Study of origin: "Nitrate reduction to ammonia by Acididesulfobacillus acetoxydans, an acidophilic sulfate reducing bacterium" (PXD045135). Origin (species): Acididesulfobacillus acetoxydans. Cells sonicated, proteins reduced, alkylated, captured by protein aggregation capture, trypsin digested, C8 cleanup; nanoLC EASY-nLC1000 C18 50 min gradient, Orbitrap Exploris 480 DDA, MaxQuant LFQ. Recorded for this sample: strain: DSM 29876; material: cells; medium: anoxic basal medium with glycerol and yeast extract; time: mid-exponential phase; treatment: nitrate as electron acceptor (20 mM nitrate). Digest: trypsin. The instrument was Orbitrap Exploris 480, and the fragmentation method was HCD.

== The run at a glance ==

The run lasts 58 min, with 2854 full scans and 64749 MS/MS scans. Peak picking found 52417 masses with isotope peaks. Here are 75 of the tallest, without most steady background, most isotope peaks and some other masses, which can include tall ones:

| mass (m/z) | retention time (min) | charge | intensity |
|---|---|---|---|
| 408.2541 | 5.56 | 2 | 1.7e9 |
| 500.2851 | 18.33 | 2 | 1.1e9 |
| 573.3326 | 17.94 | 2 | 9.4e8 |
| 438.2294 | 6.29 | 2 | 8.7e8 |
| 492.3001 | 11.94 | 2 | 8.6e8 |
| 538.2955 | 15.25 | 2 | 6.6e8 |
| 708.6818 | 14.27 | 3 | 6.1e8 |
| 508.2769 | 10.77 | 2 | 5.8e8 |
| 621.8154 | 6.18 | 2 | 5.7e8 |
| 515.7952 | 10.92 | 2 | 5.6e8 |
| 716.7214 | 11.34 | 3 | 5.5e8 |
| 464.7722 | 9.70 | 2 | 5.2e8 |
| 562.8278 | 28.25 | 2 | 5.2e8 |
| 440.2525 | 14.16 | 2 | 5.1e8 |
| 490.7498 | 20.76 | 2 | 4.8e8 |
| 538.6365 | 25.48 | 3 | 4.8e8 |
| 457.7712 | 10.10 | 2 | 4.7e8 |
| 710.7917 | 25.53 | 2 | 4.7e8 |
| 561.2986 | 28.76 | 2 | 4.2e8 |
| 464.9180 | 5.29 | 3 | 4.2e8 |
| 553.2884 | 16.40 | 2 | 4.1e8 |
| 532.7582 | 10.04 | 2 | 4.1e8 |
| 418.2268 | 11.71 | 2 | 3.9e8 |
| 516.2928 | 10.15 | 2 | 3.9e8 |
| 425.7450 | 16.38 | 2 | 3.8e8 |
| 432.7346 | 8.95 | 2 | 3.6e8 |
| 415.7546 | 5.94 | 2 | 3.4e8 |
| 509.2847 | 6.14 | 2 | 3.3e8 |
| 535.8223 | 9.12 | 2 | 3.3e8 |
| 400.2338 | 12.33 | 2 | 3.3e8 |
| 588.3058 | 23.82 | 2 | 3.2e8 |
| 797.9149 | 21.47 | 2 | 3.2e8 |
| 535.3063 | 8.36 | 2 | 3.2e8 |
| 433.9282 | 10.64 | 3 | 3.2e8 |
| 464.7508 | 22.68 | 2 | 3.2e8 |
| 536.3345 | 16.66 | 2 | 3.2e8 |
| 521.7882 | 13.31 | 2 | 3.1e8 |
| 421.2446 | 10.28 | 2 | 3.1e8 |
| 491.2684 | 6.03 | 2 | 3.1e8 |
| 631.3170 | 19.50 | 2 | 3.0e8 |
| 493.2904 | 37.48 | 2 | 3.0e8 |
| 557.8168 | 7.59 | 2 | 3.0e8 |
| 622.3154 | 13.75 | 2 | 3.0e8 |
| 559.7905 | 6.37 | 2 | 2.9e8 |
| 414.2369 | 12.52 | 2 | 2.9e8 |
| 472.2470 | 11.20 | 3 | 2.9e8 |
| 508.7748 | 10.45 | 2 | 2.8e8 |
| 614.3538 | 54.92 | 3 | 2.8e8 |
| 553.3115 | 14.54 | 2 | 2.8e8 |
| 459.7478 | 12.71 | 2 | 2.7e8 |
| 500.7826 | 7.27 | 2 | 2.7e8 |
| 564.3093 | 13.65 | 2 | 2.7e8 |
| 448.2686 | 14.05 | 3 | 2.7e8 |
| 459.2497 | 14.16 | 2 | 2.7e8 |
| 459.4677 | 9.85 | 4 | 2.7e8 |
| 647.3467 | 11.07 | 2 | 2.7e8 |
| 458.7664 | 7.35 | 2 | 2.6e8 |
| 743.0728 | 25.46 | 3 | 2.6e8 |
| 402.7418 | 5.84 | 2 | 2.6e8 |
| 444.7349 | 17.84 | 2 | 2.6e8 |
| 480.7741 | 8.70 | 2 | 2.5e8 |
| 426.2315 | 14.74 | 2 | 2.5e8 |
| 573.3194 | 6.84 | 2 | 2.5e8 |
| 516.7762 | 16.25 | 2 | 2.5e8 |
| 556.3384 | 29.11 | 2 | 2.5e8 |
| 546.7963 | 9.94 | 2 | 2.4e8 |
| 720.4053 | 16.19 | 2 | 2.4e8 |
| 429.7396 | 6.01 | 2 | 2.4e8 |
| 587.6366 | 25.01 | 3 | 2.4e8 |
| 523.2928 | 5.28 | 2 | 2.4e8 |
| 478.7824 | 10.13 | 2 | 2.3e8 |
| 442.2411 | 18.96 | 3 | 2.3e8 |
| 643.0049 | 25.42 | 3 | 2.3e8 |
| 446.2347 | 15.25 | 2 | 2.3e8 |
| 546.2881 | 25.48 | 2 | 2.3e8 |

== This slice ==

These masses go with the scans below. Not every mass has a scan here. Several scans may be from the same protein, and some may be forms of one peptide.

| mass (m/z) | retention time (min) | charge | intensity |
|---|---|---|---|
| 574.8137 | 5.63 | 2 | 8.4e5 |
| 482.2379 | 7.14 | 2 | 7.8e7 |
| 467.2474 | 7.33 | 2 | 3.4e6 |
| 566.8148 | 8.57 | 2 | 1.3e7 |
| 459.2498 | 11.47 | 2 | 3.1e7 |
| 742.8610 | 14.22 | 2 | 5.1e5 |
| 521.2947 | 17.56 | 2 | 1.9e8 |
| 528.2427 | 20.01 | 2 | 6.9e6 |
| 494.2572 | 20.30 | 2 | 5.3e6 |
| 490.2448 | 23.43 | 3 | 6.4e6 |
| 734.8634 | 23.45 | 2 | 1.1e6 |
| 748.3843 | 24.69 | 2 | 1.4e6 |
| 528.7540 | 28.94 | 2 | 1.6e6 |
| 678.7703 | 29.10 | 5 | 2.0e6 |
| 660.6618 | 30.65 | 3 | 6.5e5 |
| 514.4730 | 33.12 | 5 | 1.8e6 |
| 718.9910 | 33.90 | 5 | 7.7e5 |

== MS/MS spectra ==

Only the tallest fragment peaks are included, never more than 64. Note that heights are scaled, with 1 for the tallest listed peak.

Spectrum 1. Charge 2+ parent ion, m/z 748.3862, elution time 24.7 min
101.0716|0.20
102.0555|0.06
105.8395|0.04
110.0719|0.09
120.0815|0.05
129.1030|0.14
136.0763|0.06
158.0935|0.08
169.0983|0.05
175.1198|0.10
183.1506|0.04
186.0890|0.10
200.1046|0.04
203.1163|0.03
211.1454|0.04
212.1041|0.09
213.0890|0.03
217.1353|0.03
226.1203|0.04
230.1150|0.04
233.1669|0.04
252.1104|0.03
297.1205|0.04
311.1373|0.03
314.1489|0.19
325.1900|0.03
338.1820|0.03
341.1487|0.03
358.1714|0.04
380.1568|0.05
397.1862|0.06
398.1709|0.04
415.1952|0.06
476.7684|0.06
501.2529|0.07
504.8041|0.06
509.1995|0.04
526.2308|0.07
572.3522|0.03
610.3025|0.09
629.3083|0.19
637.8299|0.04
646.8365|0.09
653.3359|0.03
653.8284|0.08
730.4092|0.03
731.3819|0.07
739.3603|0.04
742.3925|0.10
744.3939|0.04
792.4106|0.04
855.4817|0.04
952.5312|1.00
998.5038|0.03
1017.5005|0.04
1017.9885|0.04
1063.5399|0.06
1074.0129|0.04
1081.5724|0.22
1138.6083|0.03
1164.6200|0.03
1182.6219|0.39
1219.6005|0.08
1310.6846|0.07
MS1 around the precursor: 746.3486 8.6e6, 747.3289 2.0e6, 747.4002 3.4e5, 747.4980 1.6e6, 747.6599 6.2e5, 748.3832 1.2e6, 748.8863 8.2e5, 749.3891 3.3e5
Proposed peptides: {"NAQTEPLIQYYR": 0.99}
Peak identities: 175.12 = y1, 338.18 = y2, 501.25 = y3, 629.31 = y4, 742.39 = y5, 855.48 = y6, 952.53 = y7, 476.77 = y7 2+, 1081.57 = y8, 1182.62 = y9, 1310.68 = y10, 186.09 = b2, 314.15 = b3, 415.20 = b4, 1164.62 = y9-H2O, 646.84 = y10-H2O 2+, 297.12 = b3-NH3, 397.19 = b4-H2O, 398.17 = b4-NH3, 526.23 = b5-H2O, 158.09 = a2, 183.15 = internal-PL-CO, 200.10 = internal-AQ, 211.15 = internal-PL, 212.10 = internal-QT-H2O, 230.12 = internal-QT, 101.07 = immonium Q, 102.06 = immonium E, 136.08 = immonium Y

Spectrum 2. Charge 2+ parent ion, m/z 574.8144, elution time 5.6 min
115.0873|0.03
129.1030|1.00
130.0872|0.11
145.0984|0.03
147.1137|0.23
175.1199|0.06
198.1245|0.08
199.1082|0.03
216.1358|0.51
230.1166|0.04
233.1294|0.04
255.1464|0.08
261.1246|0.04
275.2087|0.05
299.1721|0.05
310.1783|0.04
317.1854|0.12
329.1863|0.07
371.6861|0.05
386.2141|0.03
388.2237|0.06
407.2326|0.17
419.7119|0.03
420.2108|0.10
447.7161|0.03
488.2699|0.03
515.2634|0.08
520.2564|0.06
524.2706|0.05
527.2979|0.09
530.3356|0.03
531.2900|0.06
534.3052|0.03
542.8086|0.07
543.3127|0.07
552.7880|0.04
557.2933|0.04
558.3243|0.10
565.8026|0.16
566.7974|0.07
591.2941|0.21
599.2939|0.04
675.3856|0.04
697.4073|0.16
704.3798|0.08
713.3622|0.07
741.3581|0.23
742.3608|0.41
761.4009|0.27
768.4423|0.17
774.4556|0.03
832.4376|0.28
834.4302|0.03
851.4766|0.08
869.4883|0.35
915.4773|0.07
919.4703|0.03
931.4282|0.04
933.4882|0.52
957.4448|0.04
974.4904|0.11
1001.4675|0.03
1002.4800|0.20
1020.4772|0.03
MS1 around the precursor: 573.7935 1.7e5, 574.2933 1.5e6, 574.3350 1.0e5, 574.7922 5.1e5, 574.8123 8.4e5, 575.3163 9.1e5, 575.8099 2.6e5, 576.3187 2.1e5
Proposed peptides: {"SKTAGIAM(+15.99)TPR": 0.99}
Peak identities: 175.12 = y1, 520.26 = y4, 591.29 = y5, 704.38 = y6, 761.40 = y7, 832.44 = y8, 933.49 = y9, 531.29 = y10 2+, 216.14 = b2, 317.19 = b3, 388.22 = b4, 558.32 = b6, 974.49 = b10, 255.15 = y2-NH3, 527.30 = y5-CH4SO, 697.41 = y7-CH4SO, 768.44 = y8-CH4SO, 869.49 = y9-CH4SO, 915.48 = y9-H2O, 198.12 = b2-H2O, 199.11 = b2-NH3, 299.17 = b3-H2O, 530.34 = a6, 542.81 = precursor-CH4SO 2+, 565.80 = precursor-H2O 2+, 543.31 = precursor-CH4SO 2+ isotope
Looks chimeric with: TQREPEPYK, charge 2, m/z 574.29; its peaks: 147.11 = y1, 230.12 = b2, 310.18 = y2, 386.21 = b3, 407.23 = y3, 515.26 = b4, 741.36 = b6, 1001.47 = b8

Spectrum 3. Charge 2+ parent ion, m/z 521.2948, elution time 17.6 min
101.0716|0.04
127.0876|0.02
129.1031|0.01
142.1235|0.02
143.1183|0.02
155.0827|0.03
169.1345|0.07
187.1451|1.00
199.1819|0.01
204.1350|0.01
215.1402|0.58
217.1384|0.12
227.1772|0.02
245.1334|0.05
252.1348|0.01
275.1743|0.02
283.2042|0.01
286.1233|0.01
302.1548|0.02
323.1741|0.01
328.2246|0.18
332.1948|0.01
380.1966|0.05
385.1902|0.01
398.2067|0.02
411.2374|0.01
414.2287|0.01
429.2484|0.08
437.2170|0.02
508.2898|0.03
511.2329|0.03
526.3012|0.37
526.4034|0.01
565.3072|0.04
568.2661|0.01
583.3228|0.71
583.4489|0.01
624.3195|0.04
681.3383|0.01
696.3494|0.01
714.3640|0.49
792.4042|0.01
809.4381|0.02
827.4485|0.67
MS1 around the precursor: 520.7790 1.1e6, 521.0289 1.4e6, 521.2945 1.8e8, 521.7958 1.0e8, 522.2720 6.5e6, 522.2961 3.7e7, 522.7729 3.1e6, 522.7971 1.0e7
Proposed peptides: {"TILMGPPGAGK": 0.99}
Peak identities: 204.14 = y2, 275.17 = y3, 332.19 = y4, 429.25 = y5, 526.30 = y6, 583.32 = y7, 714.36 = y8, 827.45 = y9, 414.23 = y9 2+, 215.14 = b2, 328.22 = b3, 129.10 = y1-H2O, 187.15 = a2, 127.09 = internal-GP-CO, 155.08 = internal-GP, 199.18 = internal-IL-CO, 217.14 = internal-LM-CO, 227.18 = internal-IL, 245.13 = internal-LM, 252.13 = internal-GPP, 286.12 = internal-MGP, 302.15 = internal-LMG, 323.17 = internal-PPGA, 380.20 = internal-PPGAG

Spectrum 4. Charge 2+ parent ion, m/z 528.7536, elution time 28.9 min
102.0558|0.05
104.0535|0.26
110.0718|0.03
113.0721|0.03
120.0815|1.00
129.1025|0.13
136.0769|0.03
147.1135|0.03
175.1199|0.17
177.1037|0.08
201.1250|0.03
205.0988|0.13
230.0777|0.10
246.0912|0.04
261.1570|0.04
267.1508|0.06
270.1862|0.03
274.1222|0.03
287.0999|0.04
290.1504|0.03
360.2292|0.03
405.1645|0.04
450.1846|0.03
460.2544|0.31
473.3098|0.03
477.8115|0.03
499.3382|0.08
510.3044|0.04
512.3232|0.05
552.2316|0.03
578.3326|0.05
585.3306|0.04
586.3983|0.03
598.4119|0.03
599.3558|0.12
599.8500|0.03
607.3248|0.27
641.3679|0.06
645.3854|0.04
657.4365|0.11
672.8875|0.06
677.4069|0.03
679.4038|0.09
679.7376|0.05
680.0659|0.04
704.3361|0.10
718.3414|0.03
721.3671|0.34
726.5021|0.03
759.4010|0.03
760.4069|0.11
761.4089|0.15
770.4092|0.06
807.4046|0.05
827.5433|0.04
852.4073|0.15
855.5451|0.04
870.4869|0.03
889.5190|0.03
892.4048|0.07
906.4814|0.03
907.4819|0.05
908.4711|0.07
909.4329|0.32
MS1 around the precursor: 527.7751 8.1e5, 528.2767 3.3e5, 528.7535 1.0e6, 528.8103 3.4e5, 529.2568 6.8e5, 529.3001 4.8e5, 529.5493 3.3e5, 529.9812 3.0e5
Proposed peptides: {"FGMNFGLDR": 0.99}
Peak identities: 175.12 = y1, 290.15 = y2, 460.25 = y4, 607.32 = y5, 721.37 = y6, 852.41 = y7, 909.43 = y8, 205.10 = b2, 450.18 = b4, 704.34 = y6-NH3, 892.40 = y8-NH3, 177.10 = a2, 246.09 = internal-MN, 104.05 = immonium M, 120.08 = immonium F
Looks chimeric with: LRLEEEFGGEVEKVPVKR, charge 4, m/z 529.30; its peaks: 499.34 = y4, 512.32 = b4, 598.41 = y5, 641.37 = b5, 726.50 = y6, 770.41 = b6, 855.55 = y7

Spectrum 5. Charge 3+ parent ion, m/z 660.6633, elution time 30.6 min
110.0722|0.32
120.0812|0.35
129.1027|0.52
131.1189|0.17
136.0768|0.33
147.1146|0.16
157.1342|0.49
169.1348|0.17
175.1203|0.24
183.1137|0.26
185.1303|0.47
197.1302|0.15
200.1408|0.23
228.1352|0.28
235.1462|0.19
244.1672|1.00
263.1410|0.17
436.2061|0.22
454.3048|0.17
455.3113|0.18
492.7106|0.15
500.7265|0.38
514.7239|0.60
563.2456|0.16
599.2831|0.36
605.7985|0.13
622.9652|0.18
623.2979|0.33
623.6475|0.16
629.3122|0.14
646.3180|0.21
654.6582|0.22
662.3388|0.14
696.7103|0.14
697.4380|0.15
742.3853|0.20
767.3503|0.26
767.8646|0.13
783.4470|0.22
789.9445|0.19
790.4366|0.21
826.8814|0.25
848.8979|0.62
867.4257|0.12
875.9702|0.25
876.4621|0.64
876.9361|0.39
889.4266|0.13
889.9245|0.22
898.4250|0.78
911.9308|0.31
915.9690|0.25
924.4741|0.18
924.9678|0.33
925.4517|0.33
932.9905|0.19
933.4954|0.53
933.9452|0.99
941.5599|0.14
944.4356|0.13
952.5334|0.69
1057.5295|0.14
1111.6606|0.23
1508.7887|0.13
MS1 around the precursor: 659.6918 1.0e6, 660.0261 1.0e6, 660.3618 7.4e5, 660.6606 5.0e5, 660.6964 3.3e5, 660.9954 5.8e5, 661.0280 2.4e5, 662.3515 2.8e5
Compared with scan 1, the neutral mass is about 484.21 Da heavier. Shared peaks include scan 1's y1, y4, y5 and y7.
Proposed peptides: {"LAVYNAQTEPLIQYYR and a potassium ion in place of a proton (+37.956 Da), position not fixed by the fragments": 0.90}
Peak identities: 175.12 = y1, 629.31 = y4, 742.39 = y5, 952.53 = y7, 767.35 = y12 2+, 848.90 = y13 2+, 898.43 = y14 2+, 933.95 = y15 2+, 622.97 = y15 3+, 185.13 = b2, 889.43 = y14-H2O 2+, 889.92 = y14-NH3 2+, 925.45 = y15-NH3 2+, 157.13 = a2, 654.66 = precursor-H2O 3+, 136.08 = immonium Y, 623.30 = y15 3+ isotope

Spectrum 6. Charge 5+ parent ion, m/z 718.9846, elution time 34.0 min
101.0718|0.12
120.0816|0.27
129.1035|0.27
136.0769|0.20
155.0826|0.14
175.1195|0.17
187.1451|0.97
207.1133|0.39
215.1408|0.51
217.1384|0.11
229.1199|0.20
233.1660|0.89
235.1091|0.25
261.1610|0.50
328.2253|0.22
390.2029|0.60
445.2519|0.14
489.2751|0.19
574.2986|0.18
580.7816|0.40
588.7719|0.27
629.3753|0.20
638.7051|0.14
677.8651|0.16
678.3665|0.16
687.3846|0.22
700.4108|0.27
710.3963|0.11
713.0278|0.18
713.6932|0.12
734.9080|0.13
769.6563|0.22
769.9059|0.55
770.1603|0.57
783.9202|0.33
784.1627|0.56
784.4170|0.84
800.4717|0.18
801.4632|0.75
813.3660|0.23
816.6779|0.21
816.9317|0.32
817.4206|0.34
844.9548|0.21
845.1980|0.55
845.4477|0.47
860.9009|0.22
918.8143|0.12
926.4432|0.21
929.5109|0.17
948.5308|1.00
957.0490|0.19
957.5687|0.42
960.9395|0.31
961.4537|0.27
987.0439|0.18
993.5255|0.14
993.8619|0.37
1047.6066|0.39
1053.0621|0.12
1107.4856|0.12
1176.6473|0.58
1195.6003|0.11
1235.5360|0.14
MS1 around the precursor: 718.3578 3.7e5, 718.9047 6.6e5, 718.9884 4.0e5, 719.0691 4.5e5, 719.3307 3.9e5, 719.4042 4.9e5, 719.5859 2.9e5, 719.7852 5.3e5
Proposed peptides: {"TILMGPPGAGKGTQAAVLVDRFHIPHISTGDMFR": 0.60, "something unlisted": 0.40}
Peak identities: 175.12 = y1, 813.37 = y7, 926.44 = y8, 580.78 = y10 2+, 993.53 = y28 3+, 215.14 = b2, 328.23 = b3, 710.40 = b7, 187.15 = a2, 101.07 = immonium Q, 120.08 = immonium F, 993.86 = y28 3+ isotope
Looks chimeric with: FIEVFTANQVLR, charge 2, m/z 718.91; its peaks: 261.16 = b2, 390.20 = b3, 489.28 = b4, 629.38 = y5, 700.41 = y6, 801.46 = y7, 948.53 = y8, 1047.61 = y9, 1176.65 = y10

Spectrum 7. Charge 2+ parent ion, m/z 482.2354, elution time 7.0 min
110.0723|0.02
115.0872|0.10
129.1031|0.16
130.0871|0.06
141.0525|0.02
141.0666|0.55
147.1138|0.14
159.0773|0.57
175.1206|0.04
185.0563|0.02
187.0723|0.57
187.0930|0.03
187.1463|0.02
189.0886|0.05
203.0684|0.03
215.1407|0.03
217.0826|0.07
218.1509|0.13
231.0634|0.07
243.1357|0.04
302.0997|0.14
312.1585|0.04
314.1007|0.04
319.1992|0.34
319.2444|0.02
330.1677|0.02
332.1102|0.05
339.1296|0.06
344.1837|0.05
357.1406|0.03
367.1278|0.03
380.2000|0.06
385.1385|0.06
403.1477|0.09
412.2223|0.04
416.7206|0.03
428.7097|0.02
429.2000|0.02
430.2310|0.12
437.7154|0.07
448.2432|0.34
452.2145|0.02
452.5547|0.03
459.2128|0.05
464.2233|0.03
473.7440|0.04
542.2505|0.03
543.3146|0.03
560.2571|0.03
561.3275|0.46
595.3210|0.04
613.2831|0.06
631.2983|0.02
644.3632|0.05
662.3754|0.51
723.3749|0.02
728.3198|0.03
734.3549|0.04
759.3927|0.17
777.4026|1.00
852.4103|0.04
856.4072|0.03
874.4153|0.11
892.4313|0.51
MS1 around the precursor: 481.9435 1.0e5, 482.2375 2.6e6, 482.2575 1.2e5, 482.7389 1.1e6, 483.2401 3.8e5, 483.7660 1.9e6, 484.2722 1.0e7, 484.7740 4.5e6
Proposed peptides: {"ADDTLETAK": 0.90}
Peak identities: 147.11 = y1, 218.15 = y2, 319.20 = y3, 448.24 = y4, 561.33 = y5, 662.38 = y6, 777.40 = y7, 892.43 = y8, 187.07 = b2, 302.10 = b3, 403.15 = b4, 129.10 = y1-H2O, 130.09 = y1-NH3, 430.23 = y4-H2O, 543.31 = y5-H2O, 644.36 = y6-H2O, 759.39 = y7-H2O, 380.20 = y7-H2O 2+, 874.42 = y8-H2O, 437.72 = y8-H2O 2+, 385.14 = b4-H2O, 728.32 = b7-H2O, 159.08 = a2, 187.15 = internal-TL-CO, 189.09 = internal-DT-CO, 203.07 = internal-DD-CO, 215.14 = internal-TL, 217.08 = internal-DT, 231.06 = internal-DD, 243.14 = internal-LE, 312.16 = internal-DTL-H2O, 314.10 = internal-DDT-H2O, 330.17 = internal-DTL, 332.11 = internal-DDT, 344.18 = internal-TLE, 459.21 = internal-DTLE

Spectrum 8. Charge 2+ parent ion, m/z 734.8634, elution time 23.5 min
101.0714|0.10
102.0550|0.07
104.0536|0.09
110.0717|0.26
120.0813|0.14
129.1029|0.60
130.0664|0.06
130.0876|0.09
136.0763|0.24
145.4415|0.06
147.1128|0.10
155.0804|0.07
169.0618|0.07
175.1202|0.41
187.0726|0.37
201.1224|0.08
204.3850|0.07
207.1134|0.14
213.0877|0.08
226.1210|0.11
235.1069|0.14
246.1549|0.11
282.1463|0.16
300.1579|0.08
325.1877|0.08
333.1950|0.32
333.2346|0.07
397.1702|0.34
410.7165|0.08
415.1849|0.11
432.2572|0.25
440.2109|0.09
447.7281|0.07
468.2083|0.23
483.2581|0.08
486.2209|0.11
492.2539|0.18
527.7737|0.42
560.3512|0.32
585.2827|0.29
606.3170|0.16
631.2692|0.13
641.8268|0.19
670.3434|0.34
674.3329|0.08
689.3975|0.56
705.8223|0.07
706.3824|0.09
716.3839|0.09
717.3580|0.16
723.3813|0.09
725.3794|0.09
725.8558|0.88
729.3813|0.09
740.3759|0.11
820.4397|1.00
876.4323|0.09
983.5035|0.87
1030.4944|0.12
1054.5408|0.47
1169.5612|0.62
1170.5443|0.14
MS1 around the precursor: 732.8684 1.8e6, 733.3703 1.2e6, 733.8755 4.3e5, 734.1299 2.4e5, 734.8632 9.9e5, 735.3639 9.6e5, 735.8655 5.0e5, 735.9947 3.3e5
Proposed peptides: {"EGLDAYMEKVSAR": 0.99}
Peak identities: 175.12 = y1, 246.15 = y2, 432.26 = y4, 560.35 = y5, 689.40 = y6, 820.44 = y7, 410.72 = y7 2+, 983.50 = y8, 492.25 = y8 2+, 1054.54 = y9, 527.77 = y9 2+, 1169.56 = y10, 585.28 = y10 2+, 641.83 = y11 2+, 670.34 = y12 2+, 187.07 = b2, 300.16 = b3, 415.18 = b4, 486.22 = b5, 169.06 = b2-H2O, 282.15 = b3-H2O, 397.17 = b4-H2O, 468.21 = b5-H2O, 631.27 = b6-H2O, 102.06 = a1, 725.86 = precursor-H2O 2+, 207.11 = internal-AY-CO, 235.11 = internal-AY, 104.05 = immonium M, 136.08 = immonium Y

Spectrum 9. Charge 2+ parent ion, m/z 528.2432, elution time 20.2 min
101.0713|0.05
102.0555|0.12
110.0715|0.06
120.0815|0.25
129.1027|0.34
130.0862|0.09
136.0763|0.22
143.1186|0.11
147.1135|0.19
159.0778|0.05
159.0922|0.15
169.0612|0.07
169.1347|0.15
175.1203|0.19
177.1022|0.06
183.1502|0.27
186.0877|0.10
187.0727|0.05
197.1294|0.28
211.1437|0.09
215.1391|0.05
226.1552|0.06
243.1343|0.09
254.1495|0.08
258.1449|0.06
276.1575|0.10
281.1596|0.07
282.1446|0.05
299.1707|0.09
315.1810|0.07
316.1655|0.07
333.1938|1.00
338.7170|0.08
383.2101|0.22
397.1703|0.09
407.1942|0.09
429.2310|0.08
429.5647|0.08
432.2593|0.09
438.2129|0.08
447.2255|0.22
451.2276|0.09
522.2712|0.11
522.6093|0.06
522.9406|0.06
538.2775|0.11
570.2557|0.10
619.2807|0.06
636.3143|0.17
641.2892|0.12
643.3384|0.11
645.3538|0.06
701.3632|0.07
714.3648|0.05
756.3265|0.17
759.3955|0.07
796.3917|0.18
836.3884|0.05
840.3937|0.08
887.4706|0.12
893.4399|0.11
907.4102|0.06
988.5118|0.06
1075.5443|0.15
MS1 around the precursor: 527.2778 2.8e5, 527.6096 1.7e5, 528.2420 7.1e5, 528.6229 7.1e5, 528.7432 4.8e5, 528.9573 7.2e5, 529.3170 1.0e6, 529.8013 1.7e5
Against scan 8, the neutral mass is about 413.24 Da lighter. Shared peaks include scan 8's b2. Moved by the same mass: that scan's y5 to 147.11 (y1 here), y6 to 276.16 (y2 here), y7 to 407.19 (y3 here), y8 to 570.26 (y4 here), y9 to 641.29 (y5 here).
Proposed peptides: {"EGLDAYMEK": 0.99}
Peak identities: 147.11 = y1, 276.16 = y2, 407.19 = y3, 570.26 = y4, 641.29 = y5, 756.33 = y6, 187.07 = b2, 129.10 = y1-H2O, 130.09 = y1-NH3, 258.14 = y2-H2O, 169.06 = b2-H2O, 282.14 = b3-H2O, 397.17 = b4-H2O, 102.06 = a1, 159.08 = a2, 136.08 = immonium Y
Looks chimeric with: QGIPISTGASYKFSK, charge 3, m/z 528.62; its peaks: 186.09 = b2, 299.17 = b3, 887.47 = y8, 988.51 = y9, 1075.54 = b11

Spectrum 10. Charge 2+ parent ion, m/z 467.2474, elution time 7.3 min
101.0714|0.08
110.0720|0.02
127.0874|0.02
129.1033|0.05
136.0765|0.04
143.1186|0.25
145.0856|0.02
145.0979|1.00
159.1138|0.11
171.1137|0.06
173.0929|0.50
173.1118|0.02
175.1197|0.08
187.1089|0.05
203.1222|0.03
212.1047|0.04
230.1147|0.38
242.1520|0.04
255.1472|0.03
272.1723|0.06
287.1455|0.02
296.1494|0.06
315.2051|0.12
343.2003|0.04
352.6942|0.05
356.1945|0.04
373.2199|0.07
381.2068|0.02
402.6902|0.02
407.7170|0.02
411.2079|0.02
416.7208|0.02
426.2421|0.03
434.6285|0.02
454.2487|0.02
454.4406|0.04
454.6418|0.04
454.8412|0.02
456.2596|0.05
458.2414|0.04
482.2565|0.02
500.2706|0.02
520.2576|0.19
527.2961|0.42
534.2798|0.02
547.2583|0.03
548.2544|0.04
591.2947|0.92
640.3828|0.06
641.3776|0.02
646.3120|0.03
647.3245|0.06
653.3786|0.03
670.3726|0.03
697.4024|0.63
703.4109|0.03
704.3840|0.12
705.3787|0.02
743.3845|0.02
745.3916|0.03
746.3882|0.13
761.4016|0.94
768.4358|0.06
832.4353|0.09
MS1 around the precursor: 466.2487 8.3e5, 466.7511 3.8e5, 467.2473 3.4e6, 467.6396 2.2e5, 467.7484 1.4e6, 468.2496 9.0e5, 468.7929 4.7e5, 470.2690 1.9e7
Relative to scan 2, this peptide measures about 215.13 Da lighter. Recurring here: that scan's y1, y4, y5, y6, y7 and y8. Shifted by that mass: scan 2's b4 to 173.09 (b2 here).
Proposed peptides: {"TAGIAM(+15.99)TPR": 0.99}
Peak identities: 175.12 = y1, 272.17 = y2, 373.22 = y3, 520.26 = y4, 591.29 = y5, 296.15 = y5 2+, 704.38 = y6, 352.69 = y6 2+, 761.40 = y7, 381.21 = y7 2+, 832.44 = y8, 416.72 = y8 2+, 173.09 = b2, 230.11 = b3, 343.20 = b4, 255.15 = y2-NH3, 356.19 = y3-NH3, 456.26 = y4-CH4SO, 527.30 = y5-CH4SO, 287.15 = y5-H2O 2+, 640.38 = y6-CH4SO, 697.40 = y7-CH4SO, 743.38 = y7-H2O, 768.44 = y8-CH4SO, 407.72 = y8-H2O 2+, 212.10 = b3-H2O, 145.10 = a2, 315.21 = a4, 458.24 = precursor-H2O 2+, 143.12 = internal-GI-CO, 171.11 = internal-GI, 242.15 = internal-AGI

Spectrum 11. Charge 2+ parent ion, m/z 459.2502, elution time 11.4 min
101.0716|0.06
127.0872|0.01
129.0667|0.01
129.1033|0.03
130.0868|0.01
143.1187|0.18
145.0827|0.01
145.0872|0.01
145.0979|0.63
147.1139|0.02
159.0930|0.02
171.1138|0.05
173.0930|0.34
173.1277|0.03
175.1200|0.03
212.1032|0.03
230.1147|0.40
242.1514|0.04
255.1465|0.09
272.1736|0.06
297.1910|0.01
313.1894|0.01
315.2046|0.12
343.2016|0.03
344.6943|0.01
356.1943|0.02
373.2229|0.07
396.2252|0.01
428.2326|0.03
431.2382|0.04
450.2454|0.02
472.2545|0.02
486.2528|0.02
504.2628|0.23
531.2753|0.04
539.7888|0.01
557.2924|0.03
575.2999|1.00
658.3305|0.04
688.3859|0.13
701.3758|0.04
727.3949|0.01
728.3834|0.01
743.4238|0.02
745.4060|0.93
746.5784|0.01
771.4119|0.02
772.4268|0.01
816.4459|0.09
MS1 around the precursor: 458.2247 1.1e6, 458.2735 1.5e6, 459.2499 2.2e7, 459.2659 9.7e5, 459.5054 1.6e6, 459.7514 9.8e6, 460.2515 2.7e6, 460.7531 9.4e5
Relative to scan 10, this peptide measures about 15.99 Da lighter. Recurring here: that scan's b2, b3, b4, y1, y2 and y3. Moved by the same mass, divided by the ion's charge: scan 10's y4 to 504.26, y5 to 575.30, y6 to 688.39, y6 2+ to 344.69, y7 to 745.41.
Proposed peptides: {"TAGIAMTPR": 0.99}
Peak identities: 175.12 = y1, 272.17 = y2, 373.22 = y3, 504.26 = y4, 575.30 = y5, 688.39 = y6, 344.69 = y6 2+, 745.41 = y7, 816.45 = y8, 173.09 = b2, 230.11 = b3, 343.20 = b4, 255.15 = y2-NH3, 356.19 = y3-NH3, 486.25 = y4-H2O, 557.29 = y5-H2O, 727.39 = y7-H2O, 728.38 = y7-NH3, 212.10 = b3-H2O, 396.23 = b5-H2O, 145.10 = a2, 315.20 = a4, 450.25 = precursor-H2O 2+, 101.07 = internal-AG-CO, 129.07 = internal-AG, 143.12 = internal-GI-CO, 171.11 = internal-GI, 242.15 = internal-AGI, 313.19 = internal-AGIA

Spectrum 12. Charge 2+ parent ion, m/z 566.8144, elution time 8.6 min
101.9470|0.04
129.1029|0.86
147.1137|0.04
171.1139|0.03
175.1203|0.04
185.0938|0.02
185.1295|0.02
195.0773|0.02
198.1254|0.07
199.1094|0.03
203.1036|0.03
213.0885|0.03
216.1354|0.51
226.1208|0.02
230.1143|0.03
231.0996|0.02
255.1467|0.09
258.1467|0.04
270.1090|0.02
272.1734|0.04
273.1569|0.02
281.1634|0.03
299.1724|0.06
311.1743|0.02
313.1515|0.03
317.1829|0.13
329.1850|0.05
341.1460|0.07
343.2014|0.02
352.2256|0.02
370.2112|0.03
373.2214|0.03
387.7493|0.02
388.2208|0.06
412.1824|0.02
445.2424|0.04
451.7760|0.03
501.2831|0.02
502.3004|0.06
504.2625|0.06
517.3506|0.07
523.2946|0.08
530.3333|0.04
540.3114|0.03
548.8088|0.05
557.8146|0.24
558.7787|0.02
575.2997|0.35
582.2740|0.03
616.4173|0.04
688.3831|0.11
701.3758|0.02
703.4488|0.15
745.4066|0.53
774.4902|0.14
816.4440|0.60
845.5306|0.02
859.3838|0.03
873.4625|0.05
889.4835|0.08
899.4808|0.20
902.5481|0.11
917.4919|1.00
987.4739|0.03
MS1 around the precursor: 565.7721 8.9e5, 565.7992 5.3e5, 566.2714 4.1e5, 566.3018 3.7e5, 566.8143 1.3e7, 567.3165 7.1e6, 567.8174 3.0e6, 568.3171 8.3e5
Relative to scan 2, this peptide measures about 16.00 Da lighter. Shared peaks include scan 2's b2, b3, b4 and y1. Shifted by that mass: that scan's y4 to 504.26, y5 to 575.30, y6 to 688.38, y7 to 745.41, y8 to 816.44.
Proposed peptides: {"SKTAGIAMTPR": 0.99}
Peak identities: 175.12 = y1, 272.17 = y2, 373.22 = y3, 504.26 = y4, 575.30 = y5, 688.38 = y6, 745.41 = y7, 816.44 = y8, 917.49 = y9, 523.29 = y10 2+, 216.14 = b2, 317.18 = b3, 388.22 = b4, 445.24 = b5, 255.15 = y2-NH3, 899.48 = y9-H2O, 198.13 = b2-H2O, 199.11 = b2-NH3, 299.17 = b3-H2O, 370.21 = b4-H2O, 540.31 = b6-H2O, 171.11 = internal-GI, 185.13 = internal-IA, 230.11 = internal-TAG, 343.20 = internal-TAGI
Looks chimeric with: ETGAASVTLKR, charge 2, m/z 566.82; its peaks: 231.10 = b2, 517.35 = y4, 616.42 = y5, 703.45 = y6, 774.49 = y7, 845.53 = y8, 902.55 = y9

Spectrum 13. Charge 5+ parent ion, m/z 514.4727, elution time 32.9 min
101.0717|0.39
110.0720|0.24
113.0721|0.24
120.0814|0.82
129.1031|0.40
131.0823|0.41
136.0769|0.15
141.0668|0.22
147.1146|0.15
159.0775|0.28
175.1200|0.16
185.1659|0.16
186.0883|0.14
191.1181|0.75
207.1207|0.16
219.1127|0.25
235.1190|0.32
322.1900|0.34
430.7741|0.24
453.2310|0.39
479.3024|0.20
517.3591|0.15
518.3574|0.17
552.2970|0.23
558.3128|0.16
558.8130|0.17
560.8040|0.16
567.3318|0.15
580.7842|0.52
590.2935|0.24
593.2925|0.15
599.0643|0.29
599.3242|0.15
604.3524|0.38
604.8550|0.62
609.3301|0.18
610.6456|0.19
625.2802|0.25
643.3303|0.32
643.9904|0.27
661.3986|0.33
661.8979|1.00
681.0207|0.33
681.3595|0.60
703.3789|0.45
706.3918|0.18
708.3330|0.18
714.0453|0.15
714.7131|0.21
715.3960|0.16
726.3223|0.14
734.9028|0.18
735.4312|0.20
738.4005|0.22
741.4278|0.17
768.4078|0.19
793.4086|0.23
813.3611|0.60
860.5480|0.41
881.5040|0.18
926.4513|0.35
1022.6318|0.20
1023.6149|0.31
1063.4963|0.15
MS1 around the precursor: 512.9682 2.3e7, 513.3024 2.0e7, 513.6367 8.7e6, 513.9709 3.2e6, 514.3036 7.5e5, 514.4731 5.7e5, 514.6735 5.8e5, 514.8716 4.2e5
Proposed peptides: {"GTQAAVLVDRFHIPHISTGDMFR": 0.99}
Peak identities: 175.12 = y1, 322.19 = y2, 453.23 = y3, 625.28 = y5, 726.32 = y6, 813.36 = y7, 926.45 = y8, 1063.50 = y9, 580.78 = y10 2+, 643.33 = y16 3+, 681.02 = y17 3+, 714.05 = y18 3+, 159.08 = b2, 141.07 = b2-H2O, 131.08 = a2, 101.07 = immonium Q, 110.07 = immonium H, 120.08 = immonium F, 681.36 = y17 3+ isotope

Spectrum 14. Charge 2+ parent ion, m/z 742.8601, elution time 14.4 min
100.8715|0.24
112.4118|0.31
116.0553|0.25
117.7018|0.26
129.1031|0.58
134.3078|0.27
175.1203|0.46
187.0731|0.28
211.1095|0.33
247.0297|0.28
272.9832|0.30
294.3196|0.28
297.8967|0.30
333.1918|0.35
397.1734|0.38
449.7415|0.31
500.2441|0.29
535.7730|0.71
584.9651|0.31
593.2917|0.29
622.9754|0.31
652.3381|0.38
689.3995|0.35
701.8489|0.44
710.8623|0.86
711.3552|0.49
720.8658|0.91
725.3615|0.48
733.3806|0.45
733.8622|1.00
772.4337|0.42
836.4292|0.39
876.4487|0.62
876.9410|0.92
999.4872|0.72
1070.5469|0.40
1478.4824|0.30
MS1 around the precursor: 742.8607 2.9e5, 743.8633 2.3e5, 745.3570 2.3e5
Compared with scan 8, the neutral mass is about 15.99 Da heavier. The peaks in common include scan 8's b2, y1 and y6. Moved by the same mass, divided by the ion's charge: scan 8's y7 to 836.43, y8 to 999.49, y8 2+ to 500.24, y9 to 1070.55, y9 2+ to 535.77.
Proposed peptides: {"EGLDAYM(+15.99)EKVSAR": 0.99}
Peak identities: 175.12 = y1, 333.19 = y3, 689.40 = y6, 836.43 = y7, 999.49 = y8, 500.24 = y8 2+, 1070.55 = y9, 535.77 = y9 2+, 593.29 = y10 2+, 187.07 = b2, 772.43 = y7-CH4SO, 397.17 = b4-H2O, 710.86 = precursor-CH4SO 2+, 733.86 = precursor-H2O 2+

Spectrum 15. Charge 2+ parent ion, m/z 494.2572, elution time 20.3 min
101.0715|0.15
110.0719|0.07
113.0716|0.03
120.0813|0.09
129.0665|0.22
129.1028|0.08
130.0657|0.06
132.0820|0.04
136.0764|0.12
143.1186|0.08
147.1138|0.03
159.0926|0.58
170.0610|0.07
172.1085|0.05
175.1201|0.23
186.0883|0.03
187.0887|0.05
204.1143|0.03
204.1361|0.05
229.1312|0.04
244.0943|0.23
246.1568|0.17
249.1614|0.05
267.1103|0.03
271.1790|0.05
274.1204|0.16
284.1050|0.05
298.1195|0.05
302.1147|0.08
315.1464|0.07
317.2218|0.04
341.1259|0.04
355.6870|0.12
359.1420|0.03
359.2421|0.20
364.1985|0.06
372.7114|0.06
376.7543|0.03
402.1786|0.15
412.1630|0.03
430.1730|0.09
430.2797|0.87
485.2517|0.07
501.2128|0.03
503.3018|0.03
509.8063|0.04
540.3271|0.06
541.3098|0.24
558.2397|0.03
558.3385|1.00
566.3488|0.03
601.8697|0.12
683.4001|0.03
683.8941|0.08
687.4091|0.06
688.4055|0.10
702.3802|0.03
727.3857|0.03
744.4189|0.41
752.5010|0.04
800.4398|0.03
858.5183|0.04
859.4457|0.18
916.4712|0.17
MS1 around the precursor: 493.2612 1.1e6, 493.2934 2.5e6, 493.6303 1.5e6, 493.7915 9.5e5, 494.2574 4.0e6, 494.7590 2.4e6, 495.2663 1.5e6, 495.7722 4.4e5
Proposed peptides: {"AGDWQALAR": 0.99}
Peak identities: 175.12 = y1, 246.16 = y2, 359.24 = y3, 430.28 = y4, 558.34 = y5, 744.42 = y6, 372.71 = y6 2+, 859.45 = y7, 916.47 = y8, 129.07 = b2, 244.09 = b3, 430.17 = b4, 229.13 = y2-NH3, 541.31 = y5-NH3, 727.39 = y6-NH3, 364.20 = y6-NH3 2+, 412.16 = b4-H2O, 101.07 = a2, 402.18 = a4, 485.25 = precursor-H2O 2+, 274.12 = internal-DW-CO, 302.11 = internal-DW, 315.15 = internal-WQ, 501.21 = internal-DWQA, 159.09 = immonium W

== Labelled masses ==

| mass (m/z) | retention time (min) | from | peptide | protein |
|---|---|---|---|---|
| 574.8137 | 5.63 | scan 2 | SKTAGIAM(+15.99)TPR | Conserved protein (A0A8S0WLB9) |
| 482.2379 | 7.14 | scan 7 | ADDTLETAK | adk |
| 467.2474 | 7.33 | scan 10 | TAGIAM(+15.99)TPR | Conserved protein (A0A8S0WLB9) |
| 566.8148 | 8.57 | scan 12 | SKTAGIAMTPR | Conserved protein (A0A8S0WLB9) |
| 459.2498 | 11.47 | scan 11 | TAGIAMTPR | Conserved protein (A0A8S0WLB9) |
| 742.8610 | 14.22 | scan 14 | EGLDAYM(+15.99)EKVSAR | mtnA |
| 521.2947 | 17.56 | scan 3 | TILMGPPGAGK | adk |
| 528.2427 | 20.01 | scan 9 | EGLDAYMEK | mtnA |
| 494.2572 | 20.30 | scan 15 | AGDWQALAR | tetrahydrofolate synthase (A0A8S0Y1E5) |
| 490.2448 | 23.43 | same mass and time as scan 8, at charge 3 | EGLDAYMEKVSAR | mtnA |
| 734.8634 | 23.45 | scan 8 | EGLDAYMEKVSAR | mtnA |
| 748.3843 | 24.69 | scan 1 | NAQTEPLIQYYR | adk |
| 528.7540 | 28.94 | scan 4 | FGMNFGLDR | tetrahydrofolate synthase (A0A8S0Y1E5) |
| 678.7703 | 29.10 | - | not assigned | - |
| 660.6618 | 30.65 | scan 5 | LAVYNAQTEPLIQYYR and a potassium ion in place of a proton (+37.956 Da), position not fixed by the fragments | adk |
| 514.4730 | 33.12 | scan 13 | GTQAAVLVDRFHIPHISTGDMFR | adk |
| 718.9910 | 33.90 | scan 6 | TILMGPPGAGKGTQAAVLVDRFHIPHISTGDMFR (uncertain) | adk, if the peptide is right |

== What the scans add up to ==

- Scans 1, 3, 5, 7 and 13: 5 peptides of Adenylate kinase (adk, A0A8S0WEI5). These scans cover residues 3-36, 161-169 and 172-187 of its 216 residues. Scan 6 may belong here too.
- Scans 2, 10, 11 and 12: 2 peptides of Conserved protein (DEACI_0590, A0A8S0WLB9). These scans cover residues 34-44 of its 253 residues.
- Scans 4 and 15: 2 peptides of tetrahydrofolate synthase (DEACI_0067, A0A8S0Y1E5). These scans cover residues 135-143 and 490-498 of its 574 residues.
- Scans 8, 9 and 14: 2 peptides of Methylthioribose-1-phosphate isomerase (mtnA, A0A8S0X6P2). These scans cover residues 69-81 of its 346 residues.